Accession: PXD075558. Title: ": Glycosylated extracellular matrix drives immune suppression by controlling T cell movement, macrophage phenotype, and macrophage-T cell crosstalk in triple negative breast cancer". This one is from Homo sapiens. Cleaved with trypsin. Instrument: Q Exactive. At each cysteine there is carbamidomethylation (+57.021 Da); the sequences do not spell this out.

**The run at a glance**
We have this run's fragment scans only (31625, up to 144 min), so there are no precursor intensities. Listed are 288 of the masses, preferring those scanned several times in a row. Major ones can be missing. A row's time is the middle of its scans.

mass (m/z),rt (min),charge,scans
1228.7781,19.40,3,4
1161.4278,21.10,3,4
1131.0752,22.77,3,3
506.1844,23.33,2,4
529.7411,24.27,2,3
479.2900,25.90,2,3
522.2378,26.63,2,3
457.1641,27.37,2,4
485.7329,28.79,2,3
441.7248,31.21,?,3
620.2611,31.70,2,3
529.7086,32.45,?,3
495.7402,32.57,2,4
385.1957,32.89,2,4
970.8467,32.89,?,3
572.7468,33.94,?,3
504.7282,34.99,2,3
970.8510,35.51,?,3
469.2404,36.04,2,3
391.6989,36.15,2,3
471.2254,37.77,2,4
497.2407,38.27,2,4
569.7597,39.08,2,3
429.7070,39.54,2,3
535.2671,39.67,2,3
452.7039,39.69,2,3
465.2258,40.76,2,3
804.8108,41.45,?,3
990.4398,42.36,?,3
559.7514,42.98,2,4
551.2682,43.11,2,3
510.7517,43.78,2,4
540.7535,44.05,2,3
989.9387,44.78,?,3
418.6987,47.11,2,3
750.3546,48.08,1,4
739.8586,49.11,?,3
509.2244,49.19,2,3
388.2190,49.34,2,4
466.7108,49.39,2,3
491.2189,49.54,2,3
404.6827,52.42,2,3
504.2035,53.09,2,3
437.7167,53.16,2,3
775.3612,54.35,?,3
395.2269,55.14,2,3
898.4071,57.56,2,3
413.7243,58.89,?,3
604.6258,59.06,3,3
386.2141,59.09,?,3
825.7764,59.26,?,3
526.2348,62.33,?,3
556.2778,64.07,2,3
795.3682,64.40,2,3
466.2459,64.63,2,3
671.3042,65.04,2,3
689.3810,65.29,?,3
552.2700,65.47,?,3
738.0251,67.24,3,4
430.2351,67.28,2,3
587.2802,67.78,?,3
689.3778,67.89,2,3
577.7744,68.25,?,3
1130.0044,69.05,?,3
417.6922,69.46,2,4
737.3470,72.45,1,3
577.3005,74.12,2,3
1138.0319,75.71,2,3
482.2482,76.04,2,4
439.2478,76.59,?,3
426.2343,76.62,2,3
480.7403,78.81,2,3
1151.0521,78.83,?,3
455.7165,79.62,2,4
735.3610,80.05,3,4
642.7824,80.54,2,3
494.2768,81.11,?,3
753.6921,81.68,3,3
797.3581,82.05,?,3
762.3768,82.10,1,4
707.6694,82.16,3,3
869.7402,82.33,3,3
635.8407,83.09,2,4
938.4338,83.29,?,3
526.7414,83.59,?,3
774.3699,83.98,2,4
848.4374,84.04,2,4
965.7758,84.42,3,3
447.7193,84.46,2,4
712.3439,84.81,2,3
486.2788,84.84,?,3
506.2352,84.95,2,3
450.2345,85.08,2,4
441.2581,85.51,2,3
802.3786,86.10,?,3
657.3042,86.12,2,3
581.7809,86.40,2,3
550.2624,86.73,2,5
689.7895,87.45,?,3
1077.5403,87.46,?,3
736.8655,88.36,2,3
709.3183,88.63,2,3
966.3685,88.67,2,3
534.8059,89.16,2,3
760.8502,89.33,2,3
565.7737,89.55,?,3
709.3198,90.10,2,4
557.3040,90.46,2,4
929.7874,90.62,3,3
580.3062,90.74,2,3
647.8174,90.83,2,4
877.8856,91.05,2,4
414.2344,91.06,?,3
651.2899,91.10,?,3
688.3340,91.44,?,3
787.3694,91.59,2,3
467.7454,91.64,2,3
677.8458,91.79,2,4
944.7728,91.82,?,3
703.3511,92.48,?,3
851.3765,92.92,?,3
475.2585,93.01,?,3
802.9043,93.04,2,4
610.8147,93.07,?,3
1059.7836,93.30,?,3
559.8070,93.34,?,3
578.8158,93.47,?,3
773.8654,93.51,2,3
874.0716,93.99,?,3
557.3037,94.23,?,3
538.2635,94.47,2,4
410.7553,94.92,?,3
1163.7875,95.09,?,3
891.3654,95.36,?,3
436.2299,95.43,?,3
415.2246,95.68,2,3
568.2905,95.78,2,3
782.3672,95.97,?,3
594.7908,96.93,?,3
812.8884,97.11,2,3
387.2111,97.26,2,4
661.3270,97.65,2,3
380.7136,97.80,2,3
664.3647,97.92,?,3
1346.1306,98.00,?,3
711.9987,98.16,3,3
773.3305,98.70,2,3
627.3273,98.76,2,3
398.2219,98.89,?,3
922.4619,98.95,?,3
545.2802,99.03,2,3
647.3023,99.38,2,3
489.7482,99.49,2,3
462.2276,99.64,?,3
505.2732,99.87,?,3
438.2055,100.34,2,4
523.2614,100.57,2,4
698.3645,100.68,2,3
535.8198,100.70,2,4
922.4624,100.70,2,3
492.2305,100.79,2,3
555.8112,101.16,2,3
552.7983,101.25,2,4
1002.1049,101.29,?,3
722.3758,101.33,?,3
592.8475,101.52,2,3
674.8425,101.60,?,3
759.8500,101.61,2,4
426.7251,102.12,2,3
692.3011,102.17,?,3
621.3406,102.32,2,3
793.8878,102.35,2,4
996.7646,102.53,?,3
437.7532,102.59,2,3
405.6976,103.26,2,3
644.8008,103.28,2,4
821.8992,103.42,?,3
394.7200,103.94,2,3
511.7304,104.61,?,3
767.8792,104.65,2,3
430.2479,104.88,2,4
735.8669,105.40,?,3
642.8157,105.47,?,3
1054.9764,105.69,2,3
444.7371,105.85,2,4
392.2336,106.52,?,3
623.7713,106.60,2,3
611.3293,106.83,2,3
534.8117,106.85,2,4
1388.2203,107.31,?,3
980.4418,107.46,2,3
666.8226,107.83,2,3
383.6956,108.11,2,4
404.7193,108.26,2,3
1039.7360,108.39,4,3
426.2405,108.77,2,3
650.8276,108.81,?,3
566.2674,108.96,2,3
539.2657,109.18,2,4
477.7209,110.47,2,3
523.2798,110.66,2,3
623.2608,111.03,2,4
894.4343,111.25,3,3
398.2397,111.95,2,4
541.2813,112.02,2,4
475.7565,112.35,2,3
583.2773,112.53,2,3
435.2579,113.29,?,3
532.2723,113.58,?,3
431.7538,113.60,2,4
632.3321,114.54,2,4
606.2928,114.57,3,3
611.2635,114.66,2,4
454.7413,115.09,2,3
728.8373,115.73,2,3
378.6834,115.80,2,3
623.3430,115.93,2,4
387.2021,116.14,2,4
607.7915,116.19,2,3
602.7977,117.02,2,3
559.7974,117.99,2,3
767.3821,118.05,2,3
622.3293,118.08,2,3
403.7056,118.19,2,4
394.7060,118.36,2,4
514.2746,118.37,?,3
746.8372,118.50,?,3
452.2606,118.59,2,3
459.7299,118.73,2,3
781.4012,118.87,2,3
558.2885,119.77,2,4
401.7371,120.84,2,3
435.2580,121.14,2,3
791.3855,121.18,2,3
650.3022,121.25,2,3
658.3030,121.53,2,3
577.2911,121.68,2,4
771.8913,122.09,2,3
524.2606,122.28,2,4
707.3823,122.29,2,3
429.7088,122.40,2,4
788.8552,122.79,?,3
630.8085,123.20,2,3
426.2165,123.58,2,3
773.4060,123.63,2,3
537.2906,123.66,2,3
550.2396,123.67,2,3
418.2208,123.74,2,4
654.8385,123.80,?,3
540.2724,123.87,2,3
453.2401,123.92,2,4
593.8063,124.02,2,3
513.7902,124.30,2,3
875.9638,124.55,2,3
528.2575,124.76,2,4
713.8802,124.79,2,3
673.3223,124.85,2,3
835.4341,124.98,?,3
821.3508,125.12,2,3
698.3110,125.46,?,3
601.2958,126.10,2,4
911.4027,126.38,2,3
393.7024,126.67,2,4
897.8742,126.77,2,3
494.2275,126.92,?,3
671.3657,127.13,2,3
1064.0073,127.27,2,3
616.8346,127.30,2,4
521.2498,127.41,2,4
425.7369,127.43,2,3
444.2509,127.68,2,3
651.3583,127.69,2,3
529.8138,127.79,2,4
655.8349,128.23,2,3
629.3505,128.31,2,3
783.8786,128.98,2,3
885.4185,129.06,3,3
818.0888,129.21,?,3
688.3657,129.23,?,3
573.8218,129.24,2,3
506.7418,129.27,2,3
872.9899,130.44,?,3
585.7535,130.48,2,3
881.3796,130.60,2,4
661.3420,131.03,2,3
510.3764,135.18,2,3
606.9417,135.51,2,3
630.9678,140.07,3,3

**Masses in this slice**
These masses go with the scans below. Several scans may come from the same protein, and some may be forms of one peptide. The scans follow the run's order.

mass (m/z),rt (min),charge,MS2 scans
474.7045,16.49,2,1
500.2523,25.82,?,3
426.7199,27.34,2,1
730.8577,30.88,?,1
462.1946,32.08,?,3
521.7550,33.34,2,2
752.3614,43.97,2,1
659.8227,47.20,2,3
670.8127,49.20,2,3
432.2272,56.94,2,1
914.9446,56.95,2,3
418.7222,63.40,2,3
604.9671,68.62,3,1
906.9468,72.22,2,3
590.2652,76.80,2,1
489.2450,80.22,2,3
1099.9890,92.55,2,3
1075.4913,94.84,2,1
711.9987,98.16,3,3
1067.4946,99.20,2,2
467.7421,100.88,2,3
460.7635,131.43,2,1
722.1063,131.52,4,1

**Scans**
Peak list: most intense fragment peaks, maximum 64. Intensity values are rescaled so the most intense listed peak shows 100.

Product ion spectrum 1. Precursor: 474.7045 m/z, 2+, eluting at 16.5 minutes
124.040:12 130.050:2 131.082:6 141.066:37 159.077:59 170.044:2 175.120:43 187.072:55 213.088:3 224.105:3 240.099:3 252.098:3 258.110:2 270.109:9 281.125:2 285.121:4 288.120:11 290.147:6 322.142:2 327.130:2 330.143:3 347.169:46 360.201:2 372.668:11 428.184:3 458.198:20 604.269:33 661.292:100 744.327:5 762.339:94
Peak assignments:
y1 +R 175.120
y2 +D 290.147
y3 +G 347.169
y5 +EQ 604.269
y6 +G 661.292
y7 +T 762.339
b2 +GE 187.072
b3 +T 288.120
y3-17 330.143
y4-17 458.198
y6-18^2+ 322.142
y7-18 744.327
y7-18^2+ 372.668
b3-18 270.109
b4-18 327.130
a2 159.077
int. EQ-18 240.099
int. EQ 258.110
First choice: GETGEQGDR
Confidence: 99%
Source protein: Collagen alpha-1(I) chain (COL1A1, P02452)

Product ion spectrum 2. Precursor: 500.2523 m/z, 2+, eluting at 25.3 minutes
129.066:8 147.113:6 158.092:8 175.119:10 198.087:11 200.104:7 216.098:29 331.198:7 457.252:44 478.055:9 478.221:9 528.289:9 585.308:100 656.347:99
Peak assignments:
y1 +R 175.119
y4 +PQG 457.252
y5 +A 528.289
y6 +G 585.308
y7 +A 656.347
b2 +GA 129.066
b3 +S 216.098
y1-17 158.092
b3-18 198.087
int. QA 200.104
First choice: GASQAGAPQGR
Confidence: 99%
Source protein: Gelsolin (GSN, P06396)

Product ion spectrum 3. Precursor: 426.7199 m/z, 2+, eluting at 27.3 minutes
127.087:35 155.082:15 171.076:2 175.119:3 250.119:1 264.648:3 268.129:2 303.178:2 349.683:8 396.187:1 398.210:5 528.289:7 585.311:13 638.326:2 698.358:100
Peak assignments:
y1 +R 175.119
y3 +GA 303.178
y5 +PQ 528.289
y5^2+ 264.648
y6 +G 585.311
y7 +P[Oxidation] 698.358
y7^2+ 349.683
y8^2+ +P 398.210
b2 +GP 155.082
b3 +P[Oxidation] 268.129
b3-18 250.119
a2 127.087
int. P[Oxidation]G 171.076
int. P[Oxidation]GPQ 396.187
First choice: GPP[Oxidation]GPQGAR
Confidence: 90%
Source protein: Collagen alpha-1(I) chain (COL1A1, P02452) (or a close relative)

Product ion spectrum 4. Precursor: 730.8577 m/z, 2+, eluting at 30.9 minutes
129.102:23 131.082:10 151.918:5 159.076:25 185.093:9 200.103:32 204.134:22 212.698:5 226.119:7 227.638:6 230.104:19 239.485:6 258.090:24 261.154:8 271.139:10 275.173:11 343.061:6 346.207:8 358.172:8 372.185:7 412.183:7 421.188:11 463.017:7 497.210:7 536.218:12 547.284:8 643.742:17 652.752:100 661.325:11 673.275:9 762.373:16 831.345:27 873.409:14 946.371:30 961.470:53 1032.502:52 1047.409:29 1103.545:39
Peak assignments:
y2 +GK 204.134
y3 +A 275.173
y4 +A 346.207
y6 +SN 547.284
y7 +N 661.325
y8 +T 762.373
y10 +AQ 961.470
y11 +A 1032.502
y12 +A 1103.545
b2 +SA 159.076
b4 +AQ 358.172
y1-18 129.102
y9-17 873.409
b5-17 412.183
a2 131.082
int. AQ 200.103
int. AAQ 271.139
int. AAQT 372.185
First choice: SAAQAAAQTNSNAAGK
Confidence: 99%
Source protein: SERPINE1 mRNA-binding protein 1 (SERBP1, Q8NC51)

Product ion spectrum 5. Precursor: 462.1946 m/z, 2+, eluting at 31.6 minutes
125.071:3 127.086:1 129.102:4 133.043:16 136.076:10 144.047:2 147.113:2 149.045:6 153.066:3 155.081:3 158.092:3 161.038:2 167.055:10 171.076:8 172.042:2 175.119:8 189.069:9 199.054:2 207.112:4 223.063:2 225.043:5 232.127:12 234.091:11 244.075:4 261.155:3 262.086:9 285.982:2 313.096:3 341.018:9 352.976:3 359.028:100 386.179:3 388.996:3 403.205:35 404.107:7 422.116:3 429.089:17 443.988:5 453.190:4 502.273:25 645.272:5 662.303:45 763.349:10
Peak assignments:
y1 +R 175.119
y4 +GNG 403.205
y5 +V 502.273
y6 +C 662.303
y7 +T 763.349
b2 +CT 262.086
b3 +C 422.116
y1-17 158.092
y4-17 386.179
y6-17 645.272
b2-18 244.075
b3-18 404.107
a1 133.043
a2 234.091
parent-18^2+ 453.190
First choice: CTCVGNGR
Confidence: 99%
Source protein: Fibronectin (FN1, P02751)

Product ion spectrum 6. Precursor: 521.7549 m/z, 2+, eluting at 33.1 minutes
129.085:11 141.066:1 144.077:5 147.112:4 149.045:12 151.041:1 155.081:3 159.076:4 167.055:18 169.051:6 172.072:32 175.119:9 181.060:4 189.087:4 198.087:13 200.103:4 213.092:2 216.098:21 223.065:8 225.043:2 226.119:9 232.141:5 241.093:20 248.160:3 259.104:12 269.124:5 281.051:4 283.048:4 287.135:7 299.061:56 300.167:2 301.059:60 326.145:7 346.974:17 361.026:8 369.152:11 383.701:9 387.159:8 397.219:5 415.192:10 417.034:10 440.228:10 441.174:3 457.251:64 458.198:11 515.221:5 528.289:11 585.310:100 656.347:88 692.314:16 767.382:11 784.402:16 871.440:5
Compared with scan 2, the neutral mass is about 43.01 Da heavier. Recurring here: scan 2's y1, y4, y5, y6 and y7. Moved by the same mass: scan 2's b2 to 172.072, b3 to 259.104.
Peak assignments:
y1 +R 175.119
y2 +G 232.141
y4 +PQ 457.251
y5 +A 528.289
y6 +G 585.310
y7 +A 656.347
y8 +Q 784.402
y9 +S 871.440
b2 +[Carbamyl]-GA 172.072
b3 +S 259.104
b4 +Q 387.159
b5 +A 458.198
b6 +G 515.221
y4-17 440.228
y8-17 767.382
b3-18 241.093
b4-18 369.152
b5-17 441.174
a2 144.077
int. AS-18 141.066
int. AS 159.076
int. SQ-18 198.087
int. QA 200.103
int. SQ 216.098
int. PQ 226.119
int. ASQ-18 269.124
int. ASQ 287.135
First choice: [Carbamyl]-GASQAGAPQGR
Confidence: 85%
Source protein: Gelsolin (GSN, P06396)

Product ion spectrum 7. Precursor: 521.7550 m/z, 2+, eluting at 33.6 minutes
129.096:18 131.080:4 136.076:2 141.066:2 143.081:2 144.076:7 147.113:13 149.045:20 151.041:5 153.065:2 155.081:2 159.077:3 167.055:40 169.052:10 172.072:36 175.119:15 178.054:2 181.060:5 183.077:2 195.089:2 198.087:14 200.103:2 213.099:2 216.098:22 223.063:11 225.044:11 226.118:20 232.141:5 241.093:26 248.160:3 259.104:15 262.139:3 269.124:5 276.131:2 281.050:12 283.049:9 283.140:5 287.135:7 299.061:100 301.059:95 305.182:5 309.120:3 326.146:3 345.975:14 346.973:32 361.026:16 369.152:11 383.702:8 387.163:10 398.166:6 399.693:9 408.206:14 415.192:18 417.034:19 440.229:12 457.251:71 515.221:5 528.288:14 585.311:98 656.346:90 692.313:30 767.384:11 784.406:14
The same precursor as scan 6. The peaks in common include that scan's b6, y1, y2, y4, y5, y6, y7 and y8.
Peak assignments:
y1 +R 175.119
y2 +G 232.141
y4 +PQ 457.251
y5 +A 528.288
y6 +G 585.311
y7 +A 656.346
y8 +Q 784.406
b2 +[Carbamyl]-GA 172.072
b3 +S 259.104
b4 +Q 387.163
b6 +AG 515.221
y4-17 440.229
y8-17 767.384
b3-18 241.093
b4-18 369.152
a2 144.076
int. AS-28 131.080
int. AS-18 141.066
int. AS 159.077
int. SQ-18 198.087
int. QA 200.103
int. SQ 216.098
int. PQ 226.118
int. ASQ-18 269.124
int. PQG 283.140
int. ASQ 287.135
First choice: [Carbamyl]-GASQAGAPQGR
Confidence: 90%
Source protein: Gelsolin (GSN, P06396)

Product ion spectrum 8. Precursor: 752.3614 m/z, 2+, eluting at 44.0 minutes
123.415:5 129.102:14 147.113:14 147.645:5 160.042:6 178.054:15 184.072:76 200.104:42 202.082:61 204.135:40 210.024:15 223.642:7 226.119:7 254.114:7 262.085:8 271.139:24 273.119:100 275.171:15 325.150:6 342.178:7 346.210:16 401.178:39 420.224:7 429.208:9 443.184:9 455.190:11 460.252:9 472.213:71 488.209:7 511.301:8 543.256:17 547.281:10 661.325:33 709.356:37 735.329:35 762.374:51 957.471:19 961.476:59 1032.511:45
Against scan 4, the neutral mass is about 43.01 Da heavier. The peaks in common include that scan's y2, y3, y4, y6, y7, y8, y10 and y11. Shifted by that mass: that scan's b2 to 202.082, b4 to 401.178.
Peak assignments:
y1 +K 147.113
y2 +G 204.135
y3 +A 275.171
y4 +A 346.210
y5 +N 460.252
y6 +S 547.281
y7 +N 661.325
y8 +T 762.374
y10 +AQ 961.476
y11 +A 1032.511
b2 +[Carbamyl]-SA 202.082
b3 +A 273.119
b4 +Q 401.178
b5 +A 472.213
b6 +A 543.256
y1-18 129.102
b2-18 184.072
b5-17 455.190
int. AQ 200.104
int. AAQ 271.139
int. AAQA 342.178
First choice: [Carbamyl]-SAAQAAAQTNSNAAGK
Confidence: 90%
Source protein: SERPINE1 mRNA-binding protein 1 (SERBP1, Q8NC51)

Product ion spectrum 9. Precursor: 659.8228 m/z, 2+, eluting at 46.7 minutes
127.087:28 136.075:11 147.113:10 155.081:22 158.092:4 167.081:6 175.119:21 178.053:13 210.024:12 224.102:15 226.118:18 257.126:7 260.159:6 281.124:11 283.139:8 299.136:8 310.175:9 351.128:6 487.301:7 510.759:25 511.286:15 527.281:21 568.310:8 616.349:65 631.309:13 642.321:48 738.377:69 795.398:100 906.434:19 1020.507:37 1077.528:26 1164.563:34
Peak assignments:
y1 +K 147.113
y5 511.286
y6 +G 568.310
y8 +P[Oxidation]G 738.377
y9 +G 795.398
y11 +PQ 1020.507
y11^2+ 510.759
y12 +G 1077.528
y13 +S 1164.563
y14^2+ +P 631.309
b2 +GP 155.081
b4 +SG 299.136
y10-17 906.434
b3-18 224.102
b4-18 281.124
a2 127.087
int. PQ 226.118
int. GPQ 283.139
First choice: GPSGPQGP[Oxidation]GGPP[Oxidation]GPK
Confidence: 40%
Runners-up: GPSGPQGP[Oxidation]GGPPGP[Oxidation]K 30%
Source protein: Collagen alpha-1(I) chain (COL1A1, P02452), if the peptide is right

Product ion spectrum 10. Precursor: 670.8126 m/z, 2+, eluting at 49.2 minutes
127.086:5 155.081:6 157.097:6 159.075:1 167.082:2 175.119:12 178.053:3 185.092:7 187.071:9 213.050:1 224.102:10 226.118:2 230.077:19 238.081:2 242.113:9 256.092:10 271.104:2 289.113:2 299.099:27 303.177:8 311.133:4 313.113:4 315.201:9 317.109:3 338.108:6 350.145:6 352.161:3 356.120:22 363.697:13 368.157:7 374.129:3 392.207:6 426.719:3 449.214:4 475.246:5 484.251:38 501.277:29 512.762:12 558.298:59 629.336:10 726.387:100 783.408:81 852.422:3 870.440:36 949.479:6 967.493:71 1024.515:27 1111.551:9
Peak assignments:
y1 +R 175.119
y3 +GA 303.177
y5 +PT 501.277
y6 +G 558.298
y7 +A 629.336
y8 +P 726.387
y8^2+ 363.697
y9 +G 783.408
y9^2+ 392.207
y10 +S 870.440
y11 +P 967.493
y11^2+ 484.251
y12 +G 1024.515
y12^2+ 512.762
y13 +S 1111.551
b2 +[Carbamyl]-GE 230.077
b3 +S 317.109
b4 +G 374.129
y10-18 852.422
y10-18^2+ 426.719
y11-18 949.479
y11-18^2+ 475.246
b3-18 299.099
b4-18 356.120
a3 289.113
int. GP-28 127.086
int. GP 155.081
int. PS-28 157.097
int. TG 159.075
int. PS-18 167.082
int. PS 185.092
int. SGP-18 224.102
int. GPA 226.118
int. SGP 242.113
First choice: [Carbamyl]-GESGPSGPAGPTGAR
Confidence: 80%
Source protein: Collagen alpha-1(I) chain (COL1A1, P02452), if the peptide is right

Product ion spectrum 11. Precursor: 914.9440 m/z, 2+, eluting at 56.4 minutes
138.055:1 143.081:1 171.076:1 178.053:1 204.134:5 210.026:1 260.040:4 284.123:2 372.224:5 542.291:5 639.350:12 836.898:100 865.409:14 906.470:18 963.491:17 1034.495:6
Peak assignments:
y2 +GK 204.134
y4 +PA 372.224
y6 +P[Oxidation]G 542.291
y7 +P 639.350
y10 +PP[Oxidation]G 906.470
y11 +G 963.491
y19^2+ 836.898
y20^2+ +G 865.409
int. P[Oxidation]G-28 143.081
int. P[Oxidation]G 171.076
int. P[Oxidation]GP[Oxidation] 284.123
First choice: VGPP[Oxidation]GP[Oxidation]SGNAGPP[Oxidation]GPP[Oxidation]GPAGK
Confidence: 15%
Runners-up: VGP[Oxidation]P[Oxidation]GPSGNAGPP[Oxidation]GPP[Oxidation]GPAGK 15%
Source protein: Collagen alpha-1(I) chain (COL1A1, P02452), if the peptide is right

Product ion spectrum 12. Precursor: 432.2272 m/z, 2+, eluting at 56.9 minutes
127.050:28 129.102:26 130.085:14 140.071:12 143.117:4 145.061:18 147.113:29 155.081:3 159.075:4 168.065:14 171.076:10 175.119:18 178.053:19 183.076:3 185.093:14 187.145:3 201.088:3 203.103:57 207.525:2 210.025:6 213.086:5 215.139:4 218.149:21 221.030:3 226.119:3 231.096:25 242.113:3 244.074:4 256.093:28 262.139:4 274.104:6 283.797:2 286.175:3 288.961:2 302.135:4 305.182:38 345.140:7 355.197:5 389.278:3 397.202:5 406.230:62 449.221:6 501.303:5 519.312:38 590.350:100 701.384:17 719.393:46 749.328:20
Peak assignments:
y1 +K 147.113
y2 +A 218.149
y3 +S 305.182
y4 +T 406.230
y5 +L 519.312
y6 +A 590.350
y7 +E 719.393
b1 +[Carbamyl]-T 145.061
b2 +E 274.104
b3 +A 345.140
y1-18 129.102
y1-17 130.085
y5-18 501.303
y7-18 701.384
b2-18 256.093
int. SA 159.075
int. EA-18 183.076
int. LT-28 187.145
int. EA 201.088
int. LT 215.139
int. ALT 286.175
First choice: [Carbamyl]-TEALTSAK
Confidence: 90%
Source protein: Gelsolin (GSN, P06396)

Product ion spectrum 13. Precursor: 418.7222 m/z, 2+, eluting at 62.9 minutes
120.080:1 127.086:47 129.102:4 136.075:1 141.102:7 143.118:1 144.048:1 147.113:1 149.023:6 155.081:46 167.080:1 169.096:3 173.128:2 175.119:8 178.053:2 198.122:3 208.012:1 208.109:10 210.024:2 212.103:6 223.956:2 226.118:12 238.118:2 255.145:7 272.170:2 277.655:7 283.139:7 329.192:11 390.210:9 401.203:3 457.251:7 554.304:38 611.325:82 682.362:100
Peak assignments:
y1 +R 175.119
y2 +P 272.170
y3 +G 329.192
y4 +Q 457.251
y5 +P 554.304
y5^2+ 277.655
y6 +G 611.325
y7 +A 682.362
y8^2+ +P 390.210
b2 +GP 155.081
b3 +A 226.118
b4 +G 283.139
y2-17 255.145
b3-18 208.109
a2 127.086
a3 198.122
int. PA-28 141.102
int. PA 169.096
First choice: GPAGPQGPR
Confidence: 99%
Source protein: Collagen alpha-1(I) chain (COL1A1, P02452)

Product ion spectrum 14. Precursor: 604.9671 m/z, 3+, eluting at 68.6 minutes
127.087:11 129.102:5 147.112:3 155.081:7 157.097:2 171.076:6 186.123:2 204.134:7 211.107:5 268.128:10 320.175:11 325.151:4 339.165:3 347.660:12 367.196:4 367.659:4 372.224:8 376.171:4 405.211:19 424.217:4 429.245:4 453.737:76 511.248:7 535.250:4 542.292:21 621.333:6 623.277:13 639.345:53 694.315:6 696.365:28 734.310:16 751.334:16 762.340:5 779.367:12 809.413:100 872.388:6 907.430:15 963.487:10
Peak assignments:
y1 +K 147.112
y2 +G 204.134
y4 +PA 372.224
y5 +G 429.245
y6 +P[Oxidation] 542.292
y7 +P 639.345
y7^2+ 320.175
y8 +G 696.365
y9 +P[Oxidation] 809.413
y9^2+ 405.211
y10^2+ +P 453.737
y11 +G 963.487
b2 +VG 157.097
b4 +PP[Oxidation] 367.196
b5 +G 424.217
b9 779.367
b11 +AG 907.430
y2-18 186.123
b9-17 762.340
a2 129.102
int. GP-28 127.087
int. GP 155.081
int. P[Oxidation]G 171.076
int. PP[Oxidation] 211.107
int. GPP[Oxidation] 268.128
int. GPP[Oxidation]G 325.151
int. AGPP[Oxidation] 339.165
int. PP[Oxidation]GPP[Oxidation]G 535.250
First choice: VGPP[Oxidation]GPSGNAGPP[Oxidation]GPP[Oxidation]GPAGK
Confidence: 70%
Source protein: Collagen alpha-1(I) chain (COL1A1, P02452), if the peptide is right

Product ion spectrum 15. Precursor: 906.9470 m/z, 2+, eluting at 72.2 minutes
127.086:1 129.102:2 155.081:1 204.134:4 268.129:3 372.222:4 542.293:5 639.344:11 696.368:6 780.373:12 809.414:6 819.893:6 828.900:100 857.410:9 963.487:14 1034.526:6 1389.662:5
Peak assignments:
y2 +GK 204.134
y4 +PA 372.222
y6 +P[Oxidation]G 542.293
y7 +P 639.344
y8 +G 696.368
y9 +P[Oxidation] 809.414
y11 +GP 963.487
y12 +A 1034.526
y16 1389.662
y18^2+ +P[Oxidation]G 780.373
y19^2+ +P 828.900
y20^2+ +G 857.410
y19-18^2+ 819.893
a2 129.102
int. GP-28 127.086
int. GP 155.081
int. GPP[Oxidation] 268.129
First choice: VGPP[Oxidation]GPSGNAGPP[Oxidation]GPP[Oxidation]GPAGK
Confidence: 75%
Source protein: Collagen alpha-1(I) chain (COL1A1, P02452), if the peptide is right

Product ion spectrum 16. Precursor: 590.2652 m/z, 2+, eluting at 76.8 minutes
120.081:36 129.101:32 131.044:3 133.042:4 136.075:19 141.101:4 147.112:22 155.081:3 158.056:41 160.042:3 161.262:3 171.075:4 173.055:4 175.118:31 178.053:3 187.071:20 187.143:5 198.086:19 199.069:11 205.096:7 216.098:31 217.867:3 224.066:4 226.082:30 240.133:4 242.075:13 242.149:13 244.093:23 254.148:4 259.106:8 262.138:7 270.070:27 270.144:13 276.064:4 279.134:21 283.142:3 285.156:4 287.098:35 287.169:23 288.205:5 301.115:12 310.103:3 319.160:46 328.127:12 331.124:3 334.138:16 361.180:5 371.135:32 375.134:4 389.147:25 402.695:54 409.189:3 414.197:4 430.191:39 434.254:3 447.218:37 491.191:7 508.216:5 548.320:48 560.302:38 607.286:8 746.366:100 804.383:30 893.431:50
Peak assignments:
y1 +K 147.112
y2 +D 262.138
y3 +G 319.160
y4 +Q 447.218
y5 +I 560.302
y7 +GE 746.366
y8 +F 893.431
b1 +[Carbamyl]-N 158.056
b2 +E 287.098
b4 +FG 491.191
y1-18 129.101
y4-17 430.191
b2-17 270.070
a2 259.106
int. GD 173.055
int. GE 187.071
int. FG 205.096
int. IQ 242.149
int. QGD 301.115
int. EFG 334.138
int. IQGD 414.197
imm. F 120.081
First choice: [Carbamyl]-NEFGEIQGDK
Confidence: 90%
Source protein: Protein-glutamine gamma-glutamyltransferase 2 (TGM2, P21980)

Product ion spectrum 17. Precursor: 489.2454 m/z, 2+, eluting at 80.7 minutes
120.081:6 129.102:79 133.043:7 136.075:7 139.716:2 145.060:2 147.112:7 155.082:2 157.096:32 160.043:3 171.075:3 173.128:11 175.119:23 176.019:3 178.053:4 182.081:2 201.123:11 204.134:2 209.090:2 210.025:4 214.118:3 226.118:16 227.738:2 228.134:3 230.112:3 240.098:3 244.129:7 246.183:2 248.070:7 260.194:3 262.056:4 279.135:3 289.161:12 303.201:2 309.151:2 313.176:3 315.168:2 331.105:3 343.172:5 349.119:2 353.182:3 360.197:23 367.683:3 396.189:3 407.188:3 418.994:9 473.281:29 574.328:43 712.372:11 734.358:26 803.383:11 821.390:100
Peak assignments:
y1 +R 175.119
y2 +N 289.161
y3 +A 360.197
y4 +I 473.281
y5 +T 574.328
y6 +C 734.358
y6^2+ 367.683
y7 +S 821.390
b1 +[Carbamyl]-I 157.096
b2 +S 244.129
y3-17 343.172
b2-18 226.118
a1 129.102
int. SC 248.070
int. SCT-18 331.105
int. SCT 349.119
imm. C(cam) 133.043
First choice: [Carbamyl]-ISCTIANR
Confidence: 90%
Source protein: Fibronectin (FN1, P02751)

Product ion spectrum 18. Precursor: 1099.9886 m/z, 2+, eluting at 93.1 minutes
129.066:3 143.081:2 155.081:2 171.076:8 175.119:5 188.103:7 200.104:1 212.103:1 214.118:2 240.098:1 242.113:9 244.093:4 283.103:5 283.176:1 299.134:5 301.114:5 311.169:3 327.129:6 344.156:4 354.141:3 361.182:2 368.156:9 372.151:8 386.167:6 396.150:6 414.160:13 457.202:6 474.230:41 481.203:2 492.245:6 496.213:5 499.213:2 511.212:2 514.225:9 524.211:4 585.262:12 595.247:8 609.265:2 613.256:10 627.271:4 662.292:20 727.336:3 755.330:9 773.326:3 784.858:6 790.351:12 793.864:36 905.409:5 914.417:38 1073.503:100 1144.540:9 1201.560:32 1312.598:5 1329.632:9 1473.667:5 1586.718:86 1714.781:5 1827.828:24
Peak assignments:
y1 +R 175.119
y3 +GE 361.182
y4 +P[Oxidation] 474.230
y6 +GM 662.292
y7 +Q 790.351
y10 +P[Oxidation]GL 1073.503
y11 +A 1144.540
y12 +G 1201.560
y15 +GSQ 1473.667
y16 +P[Oxidation] 1586.718
y16^2+ 793.864
y18 +GA 1714.781
y19 +P[Oxidation] 1827.828
y19^2+ 914.417
b3 +GDA 244.093
b4 +G 301.114
b5 +A 372.151
b8 +P[Oxidation]GA 613.256
y3-17 344.156
y4-17 457.202
y7-17 773.326
y13-17 1312.598
y16-18^2+ 784.858
y19-18^2+ 905.409
b4-18 283.103
b5-18 354.141
b7-18 524.211
b8-18 595.247
a8 585.262
int. AG 129.066
int. P[Oxidation]G-28 143.081
int. P[Oxidation]G 171.076
int. AGA 200.104
int. GAP[Oxidation] 242.113
int. GAP[Oxidation]G 299.134
int. P[Oxidation]GSQ 386.167
int. P[Oxidation]GAP[Oxidation]GS 499.213
int. P[Oxidation]GSQGA 514.225
First choice: GDAGAP[Oxidation]GAP[Oxidation]GSQGAP[Oxidation]GLQGMP[Oxidation]GER
Confidence: 75%
Source protein: Collagen alpha-1(I) chain (COL1A1, P02452), if the peptide is right

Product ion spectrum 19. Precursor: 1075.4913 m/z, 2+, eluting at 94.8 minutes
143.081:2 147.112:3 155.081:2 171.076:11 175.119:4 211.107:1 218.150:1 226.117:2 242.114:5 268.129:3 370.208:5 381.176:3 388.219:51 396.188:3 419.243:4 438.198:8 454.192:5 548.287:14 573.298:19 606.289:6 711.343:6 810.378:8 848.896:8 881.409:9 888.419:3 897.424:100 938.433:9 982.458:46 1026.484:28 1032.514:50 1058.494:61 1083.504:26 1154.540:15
Peak assignments:
y1 +K 147.112
y2 +A 218.150
y4 +P[Oxidation]G 388.219
y6 +GQ 573.298
y11 1026.484
y12 +G 1083.504
y13 +A 1154.540
y19^2+ 848.896
y20^2+ +P 897.424
y22^2+ +P[Oxidation]G 982.458
b5 454.192
y4-18 370.208
y20-18^2+ 888.419
int. P[Oxidation]G-28 143.081
int. GP 155.081
int. P[Oxidation]G 171.076
int. PP[Oxidation] 211.107
int. GPA 226.117
int. QP[Oxidation] 242.114
int. P[Oxidation]GP 268.129
int. P[Oxidation]GPP[Oxidation] 381.176
int. P[Oxidation]GPAG 396.188
int. P[Oxidation]GPP[Oxidation]G 438.198
First choice: GEP[Oxidation]GPP[Oxidation]GPAGFAGPP[Oxidation]GADGQP[Oxidation]GAK
Confidence: 35%
Source protein: Collagen alpha-1(I) chain (COL1A1, P02452), if the peptide is right

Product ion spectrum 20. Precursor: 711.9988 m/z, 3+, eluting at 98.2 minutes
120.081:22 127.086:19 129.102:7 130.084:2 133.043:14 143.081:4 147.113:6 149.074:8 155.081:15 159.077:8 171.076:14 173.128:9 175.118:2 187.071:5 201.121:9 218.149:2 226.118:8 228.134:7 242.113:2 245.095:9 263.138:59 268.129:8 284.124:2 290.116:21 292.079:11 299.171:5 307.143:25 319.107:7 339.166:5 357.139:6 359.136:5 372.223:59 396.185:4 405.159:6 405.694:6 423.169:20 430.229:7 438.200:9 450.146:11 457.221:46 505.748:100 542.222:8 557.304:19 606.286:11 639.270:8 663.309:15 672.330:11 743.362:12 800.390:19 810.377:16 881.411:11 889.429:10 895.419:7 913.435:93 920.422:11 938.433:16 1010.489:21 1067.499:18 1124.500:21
Peak assignments:
y1 +K 147.113
y2 +A 218.149
y4 +PG 372.223
y6 +GQ 557.304
y7 +D 672.330
y8 +A 743.362
y9 +G 800.390
y10 +P[Oxidation] 913.435
y10^2+ 457.221
y11 +P 1010.489
y11^2+ 505.748
y20^2+ 889.429
b2 +GE 187.071
b4 +P[Oxidation]G 357.139
b13 1124.500
y1-18 129.102
y1-17 130.084
y2-17 201.121
y10-18 895.419
y15-17^2+ 663.309
a2 159.077
parent^2+ 1067.499
int. GP-28 127.086
int. P[Oxidation]G-28 143.081
int. GP 155.081
int. P[Oxidation]G 171.076
int. QP 226.118
int. P[Oxidation]GA 242.113
int. P[Oxidation]GP 268.129
int. P[Oxidation]GPA 339.166
int. P[Oxidation]GPAG 396.185
int. P[Oxidation]GPP[Oxidation]G 438.200
int. P[Oxidation]GADGQ 542.222
imm. F 120.081
First choice: GEP[Oxidation]GPP[Oxidation]GPAGFAGPP[Oxidation]GADGQPGAK
Confidence: 65%
Source protein: Collagen alpha-1(I) chain (COL1A1, P02452), if the peptide is right

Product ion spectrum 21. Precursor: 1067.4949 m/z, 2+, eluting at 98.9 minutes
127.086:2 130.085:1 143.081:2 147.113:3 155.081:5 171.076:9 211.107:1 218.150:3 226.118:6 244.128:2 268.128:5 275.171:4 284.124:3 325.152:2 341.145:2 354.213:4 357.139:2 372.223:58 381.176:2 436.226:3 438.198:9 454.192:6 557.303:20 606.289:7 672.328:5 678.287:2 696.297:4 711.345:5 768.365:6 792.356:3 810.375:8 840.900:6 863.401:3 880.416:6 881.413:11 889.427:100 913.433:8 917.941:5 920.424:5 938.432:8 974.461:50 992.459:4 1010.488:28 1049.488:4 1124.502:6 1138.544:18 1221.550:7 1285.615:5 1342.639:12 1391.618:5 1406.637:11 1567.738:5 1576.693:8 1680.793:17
Peak assignments:
y1 +K 147.113
y2 +A 218.150
y3 +G 275.171
y4 +P 372.223
y6 +GQ 557.303
y7 +D 672.328
y10 +P[Oxidation]GA 913.433
y11 +P 1010.488
y13 +AG 1138.544
y14 +F 1285.615
y15 +G 1342.639
y18 +GPA 1567.738
y19 +P[Oxidation] 1680.793
y19^2+ 840.900
y20^2+ +P 889.427
y21^2+ +G 917.941
y22^2+ +P[Oxidation] 974.461
b4 357.139
b5 +P 454.192
b9 792.356
b13 1124.502
b14 +P 1221.550
b16 +P[Oxidation]G 1391.618
y1-17 130.085
y4-18 354.213
y20-18^2+ 880.416
int. GP-28 127.086
int. P[Oxidation]G-28 143.081
int. GP 155.081
int. P[Oxidation]G 171.076
int. PP[Oxidation] 211.107
int. QP 226.118
int. P[Oxidation]GP 268.128
int. GPP[Oxidation]G 325.152
int. P[Oxidation]GPP[Oxidation] 381.176
int. P[Oxidation]GPP[Oxidation]G 438.198
First choice: GEP[Oxidation]GPP[Oxidation]GPAGFAGPP[Oxidation]GADGQPGAK
Confidence: 75%
Source protein: Collagen alpha-1(I) chain (COL1A1, P02452), if the peptide is right

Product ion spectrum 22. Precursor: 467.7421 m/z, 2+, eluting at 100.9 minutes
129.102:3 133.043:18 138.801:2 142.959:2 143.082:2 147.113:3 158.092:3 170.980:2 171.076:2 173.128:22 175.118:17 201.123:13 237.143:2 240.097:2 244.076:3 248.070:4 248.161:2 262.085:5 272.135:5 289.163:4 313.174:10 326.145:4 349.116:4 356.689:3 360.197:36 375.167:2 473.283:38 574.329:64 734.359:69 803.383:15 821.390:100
Relative to scan 17, this peptide measures about 43.01 Da lighter. Shared peaks include that scan's y1, y2, y3, y4, y5, y6 and y7. Shifted by that mass: that scan's b2 to 201.123.
Peak assignments:
y1 +R 175.118
y2 +N 289.163
y3 +A 360.197
y4 +I 473.283
y4^2+ 237.143
y5 +T 574.329
y6 +C 734.359
y7 +S 821.390
b2 +IS 201.123
y1-17 158.092
y2-17 272.135
y7-18 803.383
a2 173.128
int. CT-18 244.076
int. SC 248.070
int. CT 262.085
int. SCT 349.116
int. CTI 375.167
imm. C(cam) 133.043
First choice: ISCTIANR
Confidence: 99%
Source protein: Fibronectin (FN1, P02751)

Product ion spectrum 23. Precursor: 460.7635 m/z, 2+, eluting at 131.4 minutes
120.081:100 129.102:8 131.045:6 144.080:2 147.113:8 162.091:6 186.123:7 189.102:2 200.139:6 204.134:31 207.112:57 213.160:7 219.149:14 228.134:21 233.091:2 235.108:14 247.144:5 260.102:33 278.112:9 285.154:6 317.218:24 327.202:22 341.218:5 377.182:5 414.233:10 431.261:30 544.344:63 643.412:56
Peak assignments:
y1 +K 147.113
y2 +G 204.134
y3 +L 317.218
y4 +N 431.261
y5 +L 544.344
y6 +V 643.412
b1 +[Carbamyl]-S 131.045
b2 +F 278.112
b3 +V 377.182
y1-18 129.102
y2-18 186.123
y4-17 414.233
b2-18 260.102
int. LN-28 200.139
int. VL 213.160
int. FV-28 219.149
int. LN 228.134
int. FV 247.144
int. NLG 285.154
int. VLN 327.202
int. LNL 341.218
imm. F 120.081
First choice: [Carbamyl]-SFVLNLGK
Confidence: 90%
Source protein: Galectin-1 (LGALS1, P09382)

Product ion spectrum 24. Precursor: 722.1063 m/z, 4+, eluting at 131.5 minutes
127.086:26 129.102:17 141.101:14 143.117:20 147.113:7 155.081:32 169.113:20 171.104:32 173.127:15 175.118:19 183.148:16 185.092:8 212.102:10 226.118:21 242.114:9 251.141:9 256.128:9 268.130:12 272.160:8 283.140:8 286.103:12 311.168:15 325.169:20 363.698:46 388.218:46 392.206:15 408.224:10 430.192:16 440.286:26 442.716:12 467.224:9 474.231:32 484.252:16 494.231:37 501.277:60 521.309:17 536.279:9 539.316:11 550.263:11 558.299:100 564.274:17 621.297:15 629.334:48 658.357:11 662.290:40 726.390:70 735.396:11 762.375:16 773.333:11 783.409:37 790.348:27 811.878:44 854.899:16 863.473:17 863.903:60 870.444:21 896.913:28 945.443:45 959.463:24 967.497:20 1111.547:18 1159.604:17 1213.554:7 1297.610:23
Peak assignments: nothing assigned
First choice: none found

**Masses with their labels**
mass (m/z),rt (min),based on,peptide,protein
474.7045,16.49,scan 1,GETGEQGDR,COL1A1
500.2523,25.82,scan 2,GASQAGAPQGR,GSN
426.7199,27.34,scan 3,GPP[Oxidation]GPQGAR,COL1A1 (or a close relative)
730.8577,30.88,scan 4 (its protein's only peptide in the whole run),SAAQAAAQTNSNAAGK,SERBP1 (rests on one peptide)
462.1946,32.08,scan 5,CTCVGNGR,FN1
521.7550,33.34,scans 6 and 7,[Carbamyl]-GASQAGAPQGR,GSN
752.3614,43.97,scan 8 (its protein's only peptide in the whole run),[Carbamyl]-SAAQAAAQTNSNAAGK,SERBP1 (rests on one peptide)
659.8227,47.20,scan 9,GPSGPQGP[Oxidation]GGPP[Oxidation]GPK (only a guess),"COL1A1, if the peptide is right"
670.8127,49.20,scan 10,[Carbamyl]-GESGPSGPAGPTGAR (uncertain),"COL1A1, if the peptide is right"
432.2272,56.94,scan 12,[Carbamyl]-TEALTSAK,GSN
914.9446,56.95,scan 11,VGPP[Oxidation]GP[Oxidation]SGNAGPP[Oxidation]GPP[Oxidation]GPAGK (only a guess),"COL1A1, if the peptide is right"
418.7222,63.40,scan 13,GPAGPQGPR,COL1A1
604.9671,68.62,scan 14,VGPP[Oxidation]GPSGNAGPP[Oxidation]GPP[Oxidation]GPAGK (uncertain),"COL1A1, if the peptide is right"
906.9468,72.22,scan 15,VGPP[Oxidation]GPSGNAGPP[Oxidation]GPP[Oxidation]GPAGK (uncertain),"COL1A1, if the peptide is right"
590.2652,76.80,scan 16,[Carbamyl]-NEFGEIQGDK,TGM2
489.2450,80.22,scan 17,[Carbamyl]-ISCTIANR,FN1
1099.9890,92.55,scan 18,GDAGAP[Oxidation]GAP[Oxidation]GSQGAP[Oxidation]GLQGMP[Oxidation]GER (uncertain),"COL1A1, if the peptide is right"
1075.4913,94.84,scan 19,GEP[Oxidation]GPP[Oxidation]GPAGFAGPP[Oxidation]GADGQP[Oxidation]GAK (only a guess),"COL1A1, if the peptide is right"
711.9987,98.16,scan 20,GEP[Oxidation]GPP[Oxidation]GPAGFAGPP[Oxidation]GADGQPGAK (uncertain),"COL1A1, if the peptide is right"
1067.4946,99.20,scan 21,GEP[Oxidation]GPP[Oxidation]GPAGFAGPP[Oxidation]GADGQPGAK (uncertain),"COL1A1, if the peptide is right"
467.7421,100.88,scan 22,ISCTIANR,FN1
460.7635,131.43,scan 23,[Carbamyl]-SFVLNLGK,LGALS1
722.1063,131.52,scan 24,unlabelled,-

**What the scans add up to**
- Scans 1, 3 and 13: 3 peptides of Collagen alpha-1(I) chain (COL1A1, P02452). These scans cover residues 245-253, 1085-1093 and 1097-1105 of its 1464 residues. 1 of the peptides could also come from a close relative. Scans 9, 10, 11, 14, 15, 18, 19, 20 and 21 may belong here too.
- Scans 2, 6, 7 and 12: 2 peptides of Gelsolin (GSN, P06396). These scans cover residues 33-43 and 721-728 of its 782 residues.
- Scans 5, 17 and 22: 2 peptides of Fibronectin (FN1, P02751). These scans cover residues 133-140 and 496-503 of its 2477 residues.